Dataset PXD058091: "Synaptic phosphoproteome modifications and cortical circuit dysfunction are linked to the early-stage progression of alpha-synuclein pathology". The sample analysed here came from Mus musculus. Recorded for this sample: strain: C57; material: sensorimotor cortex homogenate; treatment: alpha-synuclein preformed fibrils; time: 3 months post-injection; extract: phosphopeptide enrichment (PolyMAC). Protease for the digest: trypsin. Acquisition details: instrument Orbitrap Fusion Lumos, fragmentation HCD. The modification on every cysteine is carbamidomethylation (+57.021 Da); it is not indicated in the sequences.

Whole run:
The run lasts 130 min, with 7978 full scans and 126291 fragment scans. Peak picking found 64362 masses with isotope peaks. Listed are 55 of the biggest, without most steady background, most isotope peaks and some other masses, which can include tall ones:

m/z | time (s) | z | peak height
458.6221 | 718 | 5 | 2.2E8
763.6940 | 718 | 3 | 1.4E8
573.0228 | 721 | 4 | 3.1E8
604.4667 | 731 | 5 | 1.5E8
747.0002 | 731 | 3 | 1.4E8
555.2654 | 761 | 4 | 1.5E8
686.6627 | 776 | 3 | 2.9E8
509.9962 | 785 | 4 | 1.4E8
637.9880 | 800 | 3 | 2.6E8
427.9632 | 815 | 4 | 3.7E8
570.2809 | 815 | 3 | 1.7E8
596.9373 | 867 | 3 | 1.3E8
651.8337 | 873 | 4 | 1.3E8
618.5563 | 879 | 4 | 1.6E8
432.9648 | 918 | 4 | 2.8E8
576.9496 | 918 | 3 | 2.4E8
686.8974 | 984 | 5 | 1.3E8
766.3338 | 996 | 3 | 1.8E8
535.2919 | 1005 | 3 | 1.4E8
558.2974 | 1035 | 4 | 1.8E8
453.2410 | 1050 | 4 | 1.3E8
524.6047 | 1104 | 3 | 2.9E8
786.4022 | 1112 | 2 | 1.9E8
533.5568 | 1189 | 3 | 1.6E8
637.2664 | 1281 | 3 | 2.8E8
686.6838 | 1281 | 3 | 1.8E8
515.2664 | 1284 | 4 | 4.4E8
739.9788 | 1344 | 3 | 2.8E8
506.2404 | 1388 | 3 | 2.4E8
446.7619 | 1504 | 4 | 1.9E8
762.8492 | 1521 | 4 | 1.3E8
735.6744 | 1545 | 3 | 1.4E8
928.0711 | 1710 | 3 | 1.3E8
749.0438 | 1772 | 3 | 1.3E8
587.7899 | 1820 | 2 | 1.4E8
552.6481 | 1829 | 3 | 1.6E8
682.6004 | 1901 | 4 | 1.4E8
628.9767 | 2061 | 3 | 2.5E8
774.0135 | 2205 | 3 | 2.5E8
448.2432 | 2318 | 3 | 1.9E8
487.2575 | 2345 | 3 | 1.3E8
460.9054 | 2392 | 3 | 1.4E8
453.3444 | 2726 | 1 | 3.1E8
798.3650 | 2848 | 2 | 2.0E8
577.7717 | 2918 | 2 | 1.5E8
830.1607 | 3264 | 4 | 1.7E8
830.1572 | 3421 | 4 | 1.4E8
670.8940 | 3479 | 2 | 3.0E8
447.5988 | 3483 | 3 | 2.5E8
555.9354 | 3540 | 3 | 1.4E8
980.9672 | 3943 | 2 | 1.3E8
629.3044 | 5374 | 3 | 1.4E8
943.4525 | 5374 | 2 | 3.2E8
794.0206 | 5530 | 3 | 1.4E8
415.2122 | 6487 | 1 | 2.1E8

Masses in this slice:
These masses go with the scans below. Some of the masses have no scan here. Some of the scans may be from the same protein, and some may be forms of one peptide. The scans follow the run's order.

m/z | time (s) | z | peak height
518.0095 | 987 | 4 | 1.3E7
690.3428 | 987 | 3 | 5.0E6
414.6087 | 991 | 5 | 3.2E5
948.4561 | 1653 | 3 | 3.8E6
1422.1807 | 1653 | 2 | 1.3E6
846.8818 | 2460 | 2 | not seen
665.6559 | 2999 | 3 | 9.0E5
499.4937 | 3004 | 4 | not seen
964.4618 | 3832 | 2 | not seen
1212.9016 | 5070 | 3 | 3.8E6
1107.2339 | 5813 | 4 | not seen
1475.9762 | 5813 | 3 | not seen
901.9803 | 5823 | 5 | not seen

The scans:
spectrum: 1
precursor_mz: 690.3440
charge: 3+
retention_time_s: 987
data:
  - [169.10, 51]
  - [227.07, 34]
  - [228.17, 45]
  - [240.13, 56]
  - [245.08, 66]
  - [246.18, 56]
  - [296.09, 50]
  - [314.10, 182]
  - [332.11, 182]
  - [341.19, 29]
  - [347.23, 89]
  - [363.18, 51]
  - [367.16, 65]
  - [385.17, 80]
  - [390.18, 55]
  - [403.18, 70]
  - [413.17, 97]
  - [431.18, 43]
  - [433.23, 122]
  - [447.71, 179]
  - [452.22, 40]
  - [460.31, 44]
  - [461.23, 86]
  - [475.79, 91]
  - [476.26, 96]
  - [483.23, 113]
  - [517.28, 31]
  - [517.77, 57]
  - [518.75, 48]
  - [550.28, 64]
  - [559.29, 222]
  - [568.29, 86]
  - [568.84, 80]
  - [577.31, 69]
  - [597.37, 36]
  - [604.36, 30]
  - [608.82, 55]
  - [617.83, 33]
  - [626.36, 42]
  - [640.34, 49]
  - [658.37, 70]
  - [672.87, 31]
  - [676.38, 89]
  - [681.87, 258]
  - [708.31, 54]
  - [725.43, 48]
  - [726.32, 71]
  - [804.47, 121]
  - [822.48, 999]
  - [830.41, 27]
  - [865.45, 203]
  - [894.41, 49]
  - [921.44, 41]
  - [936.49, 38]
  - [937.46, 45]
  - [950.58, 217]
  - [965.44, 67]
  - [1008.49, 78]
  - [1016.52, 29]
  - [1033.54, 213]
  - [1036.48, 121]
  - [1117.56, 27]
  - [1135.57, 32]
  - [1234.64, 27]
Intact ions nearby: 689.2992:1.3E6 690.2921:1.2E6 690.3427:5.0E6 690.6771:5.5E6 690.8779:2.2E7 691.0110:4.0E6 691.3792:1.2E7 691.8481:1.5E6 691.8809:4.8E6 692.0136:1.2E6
Ions assigned: y10 1033.54, y8 865.45, b8^2+ 447.71, y8^2+ 433.23, b10 1036.48, b9^2+ 483.23, a10 1008.49, b6 726.32, b7-H2O^2+ 403.18, b9 965.44, int PAA 240.13, b6-H2O 708.31, b8 894.41, y6 640.34, b10^2+ 518.75, y4-H2O 452.22, y9 936.49, y10^2+ 517.28, y10-NH3 1016.52, y3 341.19
Match: HRDDTTPAAAPAPQGLEHGK
Confidence: 90%
Also possible: none found
Source protein: FAD-linked sulfhydryl oxidase ALR (Gfer, P56213)
Probable co-eluting peptide: EDSVKPGAHLTVK, 2+, precursor 690.88. Ions: b2 245.08, y2 246.18, b3 332.11, y3 347.23, b4 431.18, y4 460.31, y5 597.37, y7 725.43, y8 822.48, b9 921.44, y9 950.58, b11 1135.57, b12 1234.64

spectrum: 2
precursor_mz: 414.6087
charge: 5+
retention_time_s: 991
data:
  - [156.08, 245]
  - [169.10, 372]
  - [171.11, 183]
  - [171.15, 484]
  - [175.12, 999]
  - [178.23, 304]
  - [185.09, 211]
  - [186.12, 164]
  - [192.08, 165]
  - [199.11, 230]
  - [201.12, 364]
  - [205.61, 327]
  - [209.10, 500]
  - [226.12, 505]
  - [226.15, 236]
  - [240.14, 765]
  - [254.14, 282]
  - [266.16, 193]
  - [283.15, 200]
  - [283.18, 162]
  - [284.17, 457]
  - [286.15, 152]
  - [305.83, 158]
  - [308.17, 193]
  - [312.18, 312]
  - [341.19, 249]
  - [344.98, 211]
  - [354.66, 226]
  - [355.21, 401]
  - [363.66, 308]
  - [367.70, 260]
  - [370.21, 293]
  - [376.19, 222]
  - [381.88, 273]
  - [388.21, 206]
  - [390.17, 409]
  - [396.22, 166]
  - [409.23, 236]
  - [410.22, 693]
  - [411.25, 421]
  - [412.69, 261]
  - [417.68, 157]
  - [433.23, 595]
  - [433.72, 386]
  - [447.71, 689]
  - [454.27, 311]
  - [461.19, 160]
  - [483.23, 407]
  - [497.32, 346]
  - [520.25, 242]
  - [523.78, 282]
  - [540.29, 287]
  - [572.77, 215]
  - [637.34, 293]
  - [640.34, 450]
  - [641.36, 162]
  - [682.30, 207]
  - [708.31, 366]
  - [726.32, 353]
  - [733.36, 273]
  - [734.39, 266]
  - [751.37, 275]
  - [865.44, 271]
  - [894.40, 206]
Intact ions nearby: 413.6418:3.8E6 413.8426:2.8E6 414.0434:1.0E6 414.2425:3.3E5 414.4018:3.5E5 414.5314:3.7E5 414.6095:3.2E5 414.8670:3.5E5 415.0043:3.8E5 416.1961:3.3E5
Same neutral mass as scan 1, in a different charge state and at about the same time. The peaks in common include that scan's b6, b8, b8^2+, b9^2+, y3, y6, y8 and y8^2+.
Ions assigned: int PAA 240.14, b8^2+ 447.71, y8^2+ 433.23, y6 640.34, b9^2+ 483.23, b6-H2O 708.31, b6 726.32, b6^2+ 363.66, y7-NH3 751.37, y8 865.44, y3 341.19, b6-H2O^2+ 354.66, y7-NH3^2+ 376.19, b8 894.40, int PQGL 396.22, y2-H2O 186.12
Match: HRDDTTPAAAPAPQGLEHGK
Confidence: 90%
Also possible: none found
Source protein: FAD-linked sulfhydryl oxidase ALR (Gfer, P56213)

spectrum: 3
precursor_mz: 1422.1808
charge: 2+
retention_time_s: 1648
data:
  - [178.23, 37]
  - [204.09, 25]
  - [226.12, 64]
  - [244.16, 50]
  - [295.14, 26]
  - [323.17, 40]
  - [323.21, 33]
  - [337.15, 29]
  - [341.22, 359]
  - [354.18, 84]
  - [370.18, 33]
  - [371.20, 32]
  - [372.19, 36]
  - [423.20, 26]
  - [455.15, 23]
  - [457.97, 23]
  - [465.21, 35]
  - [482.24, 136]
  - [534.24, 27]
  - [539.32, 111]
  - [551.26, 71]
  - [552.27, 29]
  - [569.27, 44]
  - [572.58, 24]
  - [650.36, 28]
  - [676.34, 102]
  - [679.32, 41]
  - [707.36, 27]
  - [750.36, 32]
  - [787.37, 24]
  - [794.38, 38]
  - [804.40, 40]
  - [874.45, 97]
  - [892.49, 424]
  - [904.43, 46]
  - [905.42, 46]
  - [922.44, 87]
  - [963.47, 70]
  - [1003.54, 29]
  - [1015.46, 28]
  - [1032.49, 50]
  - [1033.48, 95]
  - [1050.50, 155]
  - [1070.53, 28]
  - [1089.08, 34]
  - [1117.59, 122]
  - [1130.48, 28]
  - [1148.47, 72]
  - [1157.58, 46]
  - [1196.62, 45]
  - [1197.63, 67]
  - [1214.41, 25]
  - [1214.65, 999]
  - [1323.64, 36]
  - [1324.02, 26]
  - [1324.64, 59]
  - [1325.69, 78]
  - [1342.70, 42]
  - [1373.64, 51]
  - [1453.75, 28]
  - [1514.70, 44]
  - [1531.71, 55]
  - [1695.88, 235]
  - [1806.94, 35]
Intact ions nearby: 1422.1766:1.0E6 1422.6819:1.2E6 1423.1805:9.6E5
Ions assigned: y11 1214.65, y8 892.49, y3 341.22, y15 1695.88, b11-H3PO4 1050.50, b6-H2O 482.24, y10 1117.59, y5 539.32, int PQQQPP 676.34, b10-H3PO4 922.44, b5-H2O 354.18, y12-NH3 1325.69, b11 1148.47, y11-NH3 1197.63, int PQ 226.12, b15-H3PO4 1531.71, y2 244.16, y11-H2O 1196.62, b7-H3PO4 569.27, y12 1342.70, int QPP 323.17, b9-H3PO4 794.38, b5 372.19, y16-NH3 1806.94, y3-H2O 323.21, int PQQPT 552.27, y13-NH3 1453.75, b11-H2O 1130.48, y6-NH3 650.36
Match: GSGVAQS(ph)PQQQPQQQPPQPQQPTPPK
Confidence: 90%
Also possible: none found
Source protein: Phosphofurin acidic cluster sorting protein 1 (Pacs1, Q8K212)

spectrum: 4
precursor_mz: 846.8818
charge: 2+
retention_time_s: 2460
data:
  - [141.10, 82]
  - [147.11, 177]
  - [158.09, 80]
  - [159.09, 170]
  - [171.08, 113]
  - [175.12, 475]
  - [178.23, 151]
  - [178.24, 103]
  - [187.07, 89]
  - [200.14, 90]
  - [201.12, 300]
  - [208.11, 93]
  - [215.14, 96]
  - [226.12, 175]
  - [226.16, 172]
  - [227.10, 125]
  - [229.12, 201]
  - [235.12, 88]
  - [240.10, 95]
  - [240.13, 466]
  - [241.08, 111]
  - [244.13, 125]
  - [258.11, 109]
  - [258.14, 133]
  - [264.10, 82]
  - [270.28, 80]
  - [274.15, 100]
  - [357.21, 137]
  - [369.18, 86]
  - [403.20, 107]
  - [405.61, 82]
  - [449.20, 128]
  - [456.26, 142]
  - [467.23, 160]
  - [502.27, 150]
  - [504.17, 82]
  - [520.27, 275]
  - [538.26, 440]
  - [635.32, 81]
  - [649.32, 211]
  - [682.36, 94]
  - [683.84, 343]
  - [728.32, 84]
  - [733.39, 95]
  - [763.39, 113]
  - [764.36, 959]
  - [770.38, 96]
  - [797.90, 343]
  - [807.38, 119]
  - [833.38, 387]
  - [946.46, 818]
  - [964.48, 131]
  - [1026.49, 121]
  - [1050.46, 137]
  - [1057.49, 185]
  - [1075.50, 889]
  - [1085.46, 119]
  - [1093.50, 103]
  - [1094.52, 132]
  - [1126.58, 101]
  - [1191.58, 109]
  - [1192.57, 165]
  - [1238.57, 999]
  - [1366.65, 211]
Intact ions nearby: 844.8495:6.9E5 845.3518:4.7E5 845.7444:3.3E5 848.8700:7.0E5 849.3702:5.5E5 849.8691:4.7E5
Ions assigned: y10-H3PO4 1238.57, y6 764.36, y9-H3PO4 1075.50, y8-H3PO4 946.46, y1 175.12, int EK-H2O 240.13, y4 538.26, y7-H3PO4 833.38, parent-H3PO4^2+ 797.90, y11-H3PO4^2+ 683.84, a2 201.12, b4 520.27, b5 649.32, y11-H3PO4 1366.65, b2 229.12, y3 467.23, b4-H2O 502.27, b3 357.21, int EK 258.14, int PE 227.10, y1-NH3 158.09
Match: VEKYEIS(ph)PEAYER
Confidence: 99%
Also possible: none found
Source protein: Tubulin-folding cofactor B (Tbcb, Q9D1E6)

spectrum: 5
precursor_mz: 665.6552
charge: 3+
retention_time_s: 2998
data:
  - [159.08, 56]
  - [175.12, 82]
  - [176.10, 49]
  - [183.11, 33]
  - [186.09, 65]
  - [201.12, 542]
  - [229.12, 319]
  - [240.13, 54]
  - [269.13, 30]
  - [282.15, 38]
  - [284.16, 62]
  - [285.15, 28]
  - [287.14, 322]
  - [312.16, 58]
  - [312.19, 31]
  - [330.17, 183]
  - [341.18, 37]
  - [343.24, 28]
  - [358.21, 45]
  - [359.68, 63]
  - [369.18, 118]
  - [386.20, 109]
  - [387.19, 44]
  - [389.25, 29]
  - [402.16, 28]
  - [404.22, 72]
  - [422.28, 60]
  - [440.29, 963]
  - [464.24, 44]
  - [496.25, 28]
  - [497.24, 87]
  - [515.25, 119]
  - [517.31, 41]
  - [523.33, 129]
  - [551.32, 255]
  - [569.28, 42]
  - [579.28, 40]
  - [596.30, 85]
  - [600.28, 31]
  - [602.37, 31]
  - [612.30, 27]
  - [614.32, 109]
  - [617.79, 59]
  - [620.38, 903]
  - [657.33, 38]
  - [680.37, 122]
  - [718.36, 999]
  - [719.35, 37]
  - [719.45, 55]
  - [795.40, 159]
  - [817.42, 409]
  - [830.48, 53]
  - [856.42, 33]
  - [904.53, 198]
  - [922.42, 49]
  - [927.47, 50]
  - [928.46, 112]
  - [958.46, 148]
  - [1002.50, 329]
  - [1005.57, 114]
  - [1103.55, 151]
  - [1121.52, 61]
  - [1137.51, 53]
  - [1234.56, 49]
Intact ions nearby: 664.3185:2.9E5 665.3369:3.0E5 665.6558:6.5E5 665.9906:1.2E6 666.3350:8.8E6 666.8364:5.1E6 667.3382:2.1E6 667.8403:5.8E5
Ions assigned: y6 795.40, y7 958.46, y5 680.37, b3-H2O 369.18, y1 175.12, y8 1121.52, b2-H2O 240.13, b3 387.19, y4 517.31, b7-H2O 856.42, y3 389.25, b5-H2O 612.30
Match: EKEKDPFYYDYQTLR
Confidence: 90%
Also possible: none found
Source protein: FXYD domain-containing ion transport regulator 6 (Fxyd6, Q9D164)

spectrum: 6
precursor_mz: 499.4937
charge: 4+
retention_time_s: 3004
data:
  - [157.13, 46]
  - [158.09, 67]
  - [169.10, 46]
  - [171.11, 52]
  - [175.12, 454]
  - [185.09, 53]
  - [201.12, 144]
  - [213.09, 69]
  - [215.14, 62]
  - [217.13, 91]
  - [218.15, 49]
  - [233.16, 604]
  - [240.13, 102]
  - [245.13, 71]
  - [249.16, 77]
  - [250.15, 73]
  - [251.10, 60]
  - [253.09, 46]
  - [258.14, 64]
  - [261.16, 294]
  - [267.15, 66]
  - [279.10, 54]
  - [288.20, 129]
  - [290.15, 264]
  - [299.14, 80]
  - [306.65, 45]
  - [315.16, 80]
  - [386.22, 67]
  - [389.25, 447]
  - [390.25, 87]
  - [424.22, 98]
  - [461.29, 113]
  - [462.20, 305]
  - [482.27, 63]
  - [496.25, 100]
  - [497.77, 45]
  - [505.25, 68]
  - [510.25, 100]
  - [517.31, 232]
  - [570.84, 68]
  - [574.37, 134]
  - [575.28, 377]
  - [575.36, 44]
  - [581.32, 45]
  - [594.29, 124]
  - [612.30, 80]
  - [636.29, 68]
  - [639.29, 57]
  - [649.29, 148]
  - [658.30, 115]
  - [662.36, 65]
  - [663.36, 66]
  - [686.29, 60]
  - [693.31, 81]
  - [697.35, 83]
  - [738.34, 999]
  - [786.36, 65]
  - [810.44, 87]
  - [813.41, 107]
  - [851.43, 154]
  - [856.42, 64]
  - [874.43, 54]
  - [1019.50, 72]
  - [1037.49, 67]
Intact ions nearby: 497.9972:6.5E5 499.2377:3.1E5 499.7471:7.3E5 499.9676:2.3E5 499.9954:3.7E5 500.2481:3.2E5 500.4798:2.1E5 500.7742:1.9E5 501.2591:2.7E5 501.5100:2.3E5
The same neutral mass as scan 5, in a different charge state and at about the same time. Recurring here: that scan's y1, y3 and y4.
Ions assigned: y1 175.12, y3 389.25, y4 517.31, b10-H2O^2+ 649.29, y2 288.20, b10^2+ 658.30, b2-H2O 240.13, b8-H2O^2+ 510.25, b5-H2O 612.30, y4-H2O^2+ 250.15, b8-H2O 1019.50, b8 1037.49, y1-NH3 158.09, y5-H2O 662.36, b2 258.14, b7-H2O 856.42, b7 874.43, b3-H2O^2+ 185.09, b5-H2O^2+ 306.65
Match: EKEKDPFYYDYQTLR
Confidence: 99%
Also possible: none found
Source protein: FXYD domain-containing ion transport regulator 6 (Fxyd6, Q9D164)

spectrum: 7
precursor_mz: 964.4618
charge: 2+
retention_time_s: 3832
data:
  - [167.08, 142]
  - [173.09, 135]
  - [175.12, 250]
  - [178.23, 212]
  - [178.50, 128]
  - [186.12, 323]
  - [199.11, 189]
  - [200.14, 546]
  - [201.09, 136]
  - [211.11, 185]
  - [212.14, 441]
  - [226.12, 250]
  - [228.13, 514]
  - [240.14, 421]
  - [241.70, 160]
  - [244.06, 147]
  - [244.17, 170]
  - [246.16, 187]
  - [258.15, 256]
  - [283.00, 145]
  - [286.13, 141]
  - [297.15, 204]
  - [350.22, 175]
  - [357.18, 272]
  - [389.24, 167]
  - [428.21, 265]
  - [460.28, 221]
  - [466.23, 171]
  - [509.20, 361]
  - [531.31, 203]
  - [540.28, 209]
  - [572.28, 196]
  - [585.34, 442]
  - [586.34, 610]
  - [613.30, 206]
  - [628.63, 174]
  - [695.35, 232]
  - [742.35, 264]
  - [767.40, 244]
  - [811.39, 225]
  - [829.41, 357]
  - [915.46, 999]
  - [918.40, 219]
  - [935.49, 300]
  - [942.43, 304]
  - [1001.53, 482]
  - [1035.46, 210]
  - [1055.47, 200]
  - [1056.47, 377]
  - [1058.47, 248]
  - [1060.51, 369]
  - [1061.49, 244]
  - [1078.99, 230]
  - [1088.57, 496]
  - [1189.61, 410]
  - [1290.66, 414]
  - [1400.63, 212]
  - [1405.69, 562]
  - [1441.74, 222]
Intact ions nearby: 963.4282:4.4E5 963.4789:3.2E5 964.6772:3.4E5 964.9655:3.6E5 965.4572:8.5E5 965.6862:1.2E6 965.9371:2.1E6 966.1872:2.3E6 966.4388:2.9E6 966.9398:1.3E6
Ions assigned: parent-H3PO4^2+ 915.46, y13 1405.69, y10 1088.57, y9 1001.53, b3-H3PO4 240.14, y12 1290.66, y11 1189.61, b9-H3PO4 829.41, y2-H2O 258.15, y14^2+ 767.40, y4 460.28, b6-H3PO4 540.28, int PMELAA 613.30, b4-H3PO4 297.15, y5 531.31, y3 389.24
Match: GS(ph)LGKDTTSPMELAALEK
Confidence: 99%
Also possible: none found
Source protein: Phosphofurin acidic cluster sorting protein 1 (Pacs1, Q8K212)
Probable co-eluting peptide: NLEAVETLGSTSTICSDK, 2+, precursor 962.96. Ions: b2 228.13, b3 357.18, b4 428.21, y4 509.20, y10 1055.47

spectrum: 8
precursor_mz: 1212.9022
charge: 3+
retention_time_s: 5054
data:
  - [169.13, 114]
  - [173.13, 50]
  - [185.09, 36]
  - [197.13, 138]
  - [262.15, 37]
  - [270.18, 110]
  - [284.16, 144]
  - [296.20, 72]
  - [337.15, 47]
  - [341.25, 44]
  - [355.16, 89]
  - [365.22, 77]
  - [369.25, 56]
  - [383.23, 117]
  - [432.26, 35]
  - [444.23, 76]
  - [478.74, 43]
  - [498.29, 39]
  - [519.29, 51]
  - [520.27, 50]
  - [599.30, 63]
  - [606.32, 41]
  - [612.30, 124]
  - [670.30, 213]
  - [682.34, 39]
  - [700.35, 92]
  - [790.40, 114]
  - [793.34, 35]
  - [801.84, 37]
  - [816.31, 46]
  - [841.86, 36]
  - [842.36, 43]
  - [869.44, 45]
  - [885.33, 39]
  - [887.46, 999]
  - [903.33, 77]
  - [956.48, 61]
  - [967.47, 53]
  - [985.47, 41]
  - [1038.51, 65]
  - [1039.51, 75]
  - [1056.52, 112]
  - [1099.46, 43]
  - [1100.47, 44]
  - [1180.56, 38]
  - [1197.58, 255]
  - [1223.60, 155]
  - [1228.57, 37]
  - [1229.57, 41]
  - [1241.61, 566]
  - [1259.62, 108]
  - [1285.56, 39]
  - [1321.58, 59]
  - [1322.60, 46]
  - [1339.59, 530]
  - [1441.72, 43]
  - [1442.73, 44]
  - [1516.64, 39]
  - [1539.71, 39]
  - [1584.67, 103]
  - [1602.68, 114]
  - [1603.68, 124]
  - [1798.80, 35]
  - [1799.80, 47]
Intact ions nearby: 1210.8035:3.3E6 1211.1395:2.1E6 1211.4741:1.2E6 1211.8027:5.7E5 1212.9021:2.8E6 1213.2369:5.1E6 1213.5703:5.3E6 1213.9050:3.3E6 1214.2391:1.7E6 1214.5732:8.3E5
Ions assigned: y9 887.46, y13-H3PO4 1241.61, y13 1339.59, y13^2+ 670.30, int SPV 284.16, int PV 197.13, b17 M+1 1603.68, int SPVV 383.23, int PV-CO 169.13, b17 1602.68, y8 790.40, b11 1056.52, b3 270.18, b17-H2O 1584.67, b7 700.35, y9^2+ 444.23, b11-H2O M+1 1039.51, int PVV 296.20, b11-H2O 1038.51, y10-H2O 956.48, y13-H2O 1321.58, b4 369.25, b10-H2O 967.47, y5 519.29, b19 M+1 1799.80, y9-H2O 869.44, a4 341.25, y15-H3PO4 M+1 1442.73, y15-H3PO4 1441.72, y10-H2O^2+ 478.74, b13 M+1 1229.57, y6 606.32, b5 498.29, b7-H2O 682.34, y15 1539.71, y2 262.15, b13 1228.57, int SP 185.09, b19 1798.80, y4 432.26
Match: VGLVEDSPSTAGDGDDSPVVSLTVPS(ph)TSPPSSSGLSR
Confidence: 65%
Also possible: VGLVEDSPSTAGDGDDSPVVSLTVPSTS(ph)PPSSSGLSR (prob. 20%)
Source protein: Phosphofurin acidic cluster sorting protein 1 (Pacs1, Q8K212)

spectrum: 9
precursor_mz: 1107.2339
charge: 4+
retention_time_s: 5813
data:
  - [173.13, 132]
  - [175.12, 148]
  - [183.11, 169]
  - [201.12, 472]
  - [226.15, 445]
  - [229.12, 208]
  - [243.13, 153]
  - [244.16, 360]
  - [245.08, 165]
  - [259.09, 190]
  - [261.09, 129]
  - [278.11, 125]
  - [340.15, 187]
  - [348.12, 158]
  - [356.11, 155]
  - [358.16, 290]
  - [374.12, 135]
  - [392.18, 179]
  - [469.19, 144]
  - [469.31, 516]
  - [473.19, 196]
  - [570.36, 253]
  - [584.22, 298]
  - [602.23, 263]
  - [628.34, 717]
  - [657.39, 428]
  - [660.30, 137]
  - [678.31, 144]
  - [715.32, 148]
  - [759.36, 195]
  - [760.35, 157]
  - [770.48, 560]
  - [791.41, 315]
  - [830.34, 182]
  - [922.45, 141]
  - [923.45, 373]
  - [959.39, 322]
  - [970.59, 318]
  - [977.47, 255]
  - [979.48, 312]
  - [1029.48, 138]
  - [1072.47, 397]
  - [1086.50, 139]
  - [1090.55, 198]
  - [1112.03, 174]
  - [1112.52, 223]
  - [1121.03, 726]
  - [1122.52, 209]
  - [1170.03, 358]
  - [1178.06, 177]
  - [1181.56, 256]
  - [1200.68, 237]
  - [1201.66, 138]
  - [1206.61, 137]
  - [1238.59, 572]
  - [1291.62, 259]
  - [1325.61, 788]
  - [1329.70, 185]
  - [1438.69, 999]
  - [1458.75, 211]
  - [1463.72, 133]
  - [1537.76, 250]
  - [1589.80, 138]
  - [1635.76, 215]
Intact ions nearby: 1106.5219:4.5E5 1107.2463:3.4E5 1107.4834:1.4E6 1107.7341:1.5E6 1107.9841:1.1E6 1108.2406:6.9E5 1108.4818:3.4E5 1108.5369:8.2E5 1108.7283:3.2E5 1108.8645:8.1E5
Ions assigned: y21-H3PO4^2+ 1121.03, y7 770.48, y4 469.31, a2 201.12, y2-H2O 226.15, y6 657.39, b9 1072.47, y2 244.16, y21^2+ 1170.03, b8 959.39, y9 970.59, b5-H2O 584.22, b3 358.16, b5 602.23, y5 570.36, y11 1200.68, b2 229.12, int VEED 473.19, int EE 259.09, b3-H2O 340.15, b7 830.34, y22-H3PO4^2+ 1178.06, int ED 245.08, int EED-H2O 356.11, int EL 243.13, b6 715.32, b4-H2O 469.19, y14 1589.80, int EED 374.12, int EM 261.09, int YN 278.11
Match: EVEEDLDELYDSLEMYNPSDS(ph)GPEMEETESILSTPKPK
Confidence: 65%
Also possible: EVEEDLDELYDSLEMYNPS(ph)DSGPEMEETESILSTPKPK (prob. 35%)
Source protein: Phosphofurin acidic cluster sorting protein 1 (Pacs1, Q8K212)
Probable co-eluting peptide: DLYANTVLSGGTTMYPGIADR, 2+, precursor 1108.04. Ions: y1 175.12, b3 392.18, y6 628.34, b6 678.31, y7 791.41, y8 922.45, y11 1181.56, y12 1238.59, y13 1325.61, y14 1438.69, y15 1537.76

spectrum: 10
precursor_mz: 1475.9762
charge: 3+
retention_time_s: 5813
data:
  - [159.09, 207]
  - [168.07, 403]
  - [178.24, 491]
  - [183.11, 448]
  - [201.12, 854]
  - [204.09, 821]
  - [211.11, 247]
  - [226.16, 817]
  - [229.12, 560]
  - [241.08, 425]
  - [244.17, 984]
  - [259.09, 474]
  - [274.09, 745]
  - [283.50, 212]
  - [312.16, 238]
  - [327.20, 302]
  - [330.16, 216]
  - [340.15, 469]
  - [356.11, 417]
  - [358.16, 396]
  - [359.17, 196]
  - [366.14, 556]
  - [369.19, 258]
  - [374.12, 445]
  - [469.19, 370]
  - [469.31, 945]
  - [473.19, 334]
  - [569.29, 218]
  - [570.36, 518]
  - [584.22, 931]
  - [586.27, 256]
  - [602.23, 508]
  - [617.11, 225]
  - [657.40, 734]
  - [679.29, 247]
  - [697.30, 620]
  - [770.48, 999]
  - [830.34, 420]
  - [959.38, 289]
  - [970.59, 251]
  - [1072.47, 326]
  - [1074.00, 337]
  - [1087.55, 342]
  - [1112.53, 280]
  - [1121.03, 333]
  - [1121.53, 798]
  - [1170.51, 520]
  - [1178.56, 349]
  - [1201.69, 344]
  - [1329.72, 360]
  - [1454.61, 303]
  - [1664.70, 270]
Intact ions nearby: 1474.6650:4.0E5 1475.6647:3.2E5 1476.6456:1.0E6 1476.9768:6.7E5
Ions assigned: y7 770.48, y2 244.17, y4 469.31, b5-H2O 584.22, a2 201.12, y2-H2O 226.16, y21-H3PO4^2+ M+1 1121.53, y6 657.40, b6-H2O 697.30, b2 229.12, y5 570.36, b5 602.23, int EE 259.09, b3-H2O 340.15, int EED 374.12, int EE-H2O 241.08, b7 830.34, int EED-H2O 356.11, b3 358.16, b4-H2O 469.19, y12 1329.72, int VEED 473.19, y21-H3PO4^2+ 1121.03, b9 1072.47, int TPK 327.20, b8 959.38, y9 970.59, b2-H2O 211.11, a3 330.16
Match: EVEEDLDELYDSLEMYNPS(ph)DSGPEMEETESILSTPKPK
Confidence: 40%
Also possible: EVEEDLDELYDSLEMYNPSDS(ph)GPEMEETESILSTPKPK (prob. 35%); EVEEDLDELYDS(ph)LEMYNPSDSGPEMEETESILSTPKPK (prob. 5%)
Source protein: Phosphofurin acidic cluster sorting protein 1 (Pacs1, Q8K212), if the peptide is right

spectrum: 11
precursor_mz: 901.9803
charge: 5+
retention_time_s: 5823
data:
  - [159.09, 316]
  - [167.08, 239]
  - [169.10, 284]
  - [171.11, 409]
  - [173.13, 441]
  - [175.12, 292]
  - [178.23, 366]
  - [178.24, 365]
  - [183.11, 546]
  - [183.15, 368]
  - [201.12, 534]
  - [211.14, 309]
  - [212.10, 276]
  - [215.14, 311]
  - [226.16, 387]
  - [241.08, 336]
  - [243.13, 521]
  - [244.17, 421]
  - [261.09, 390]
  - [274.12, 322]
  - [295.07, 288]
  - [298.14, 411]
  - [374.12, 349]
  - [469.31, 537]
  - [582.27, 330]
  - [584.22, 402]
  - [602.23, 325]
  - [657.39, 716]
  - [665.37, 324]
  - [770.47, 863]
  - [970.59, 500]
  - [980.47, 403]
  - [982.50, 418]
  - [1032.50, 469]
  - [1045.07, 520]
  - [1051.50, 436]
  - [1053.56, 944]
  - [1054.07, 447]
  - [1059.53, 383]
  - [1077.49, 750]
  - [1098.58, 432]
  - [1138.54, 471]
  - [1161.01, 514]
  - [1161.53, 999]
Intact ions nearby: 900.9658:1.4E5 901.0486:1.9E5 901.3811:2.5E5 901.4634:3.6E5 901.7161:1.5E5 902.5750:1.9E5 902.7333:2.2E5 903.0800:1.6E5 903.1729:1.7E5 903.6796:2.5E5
Ions assigned: y7 770.47, y6 657.39, y4 469.31, a2 201.12, y21-H3PO4^2+ 1161.01, y9 970.59, y2 244.17, b5-H2O 584.22, y2-H2O 226.16, b5 602.23, y12^2+ 665.37
Match: EVEEDLDELYDSLEMYNPS(ph)DS(ph)GPEMEETESILSTPKPK
Confidence: 25%
Also possible: EVEEDLDELY(ph)DSLEMY(ph)NPSDSGPEMEETESILSTPKPK (prob. 5%); EVEEDLDELYDS(ph)LEMYNPS(ph)DSGPEMEETESILSTPKPK (prob. 5%); EVEEDLDELYDS(ph)LEMY(ph)NPSDSGPEMEETESILSTPKPK (prob. 5%)
Source protein: Phosphofurin acidic cluster sorting protein 1 (Pacs1, Q8K212), if the peptide is right

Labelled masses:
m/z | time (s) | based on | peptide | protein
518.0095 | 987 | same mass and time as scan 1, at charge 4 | HRDDTTPAAAPAPQGLEHGK | Gfer
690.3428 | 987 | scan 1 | HRDDTTPAAAPAPQGLEHGK | Gfer
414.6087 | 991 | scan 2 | HRDDTTPAAAPAPQGLEHGK | Gfer
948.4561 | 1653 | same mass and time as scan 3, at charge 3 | GSGVAQS(ph)PQQQPQQQPPQPQQPTPPK | Pacs1
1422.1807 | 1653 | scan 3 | GSGVAQS(ph)PQQQPQQQPPQPQQPTPPK | Pacs1
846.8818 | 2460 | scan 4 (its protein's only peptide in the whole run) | VEKYEIS(ph)PEAYER | Tbcb (rests on one peptide)
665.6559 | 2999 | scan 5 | EKEKDPFYYDYQTLR | Fxyd6
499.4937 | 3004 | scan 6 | EKEKDPFYYDYQTLR | Fxyd6
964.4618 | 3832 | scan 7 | GS(ph)LGKDTTSPMELAALEK | Pacs1
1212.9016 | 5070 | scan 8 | VGLVEDSPSTAGDGDDSPVVSLTVPS(ph)TSPPSSSGLSR (site uncertain) | Pacs1
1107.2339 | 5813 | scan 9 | EVEEDLDELYDSLEMYNPSDS(ph)GPEMEETESILSTPKPK (site uncertain) | Pacs1
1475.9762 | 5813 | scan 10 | EVEEDLDELYDSLEMYNPS(ph)DSGPEMEETESILSTPKPK (only a guess) | Pacs1, if the peptide is right
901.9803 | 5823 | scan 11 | EVEEDLDELYDSLEMYNPS(ph)DS(ph)GPEMEETESILSTPKPK (only a guess) | Pacs1, if the peptide is right

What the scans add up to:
- Scans 3, 7, 8 and 9: 4 peptides of Phosphofurin acidic cluster sorting protein 1 (Pacs1, Q8K212). These scans cover residues 22-47, 359-396, 420-437 and 752-788 of its 961 residues. Scans 10 and 11 may belong here too.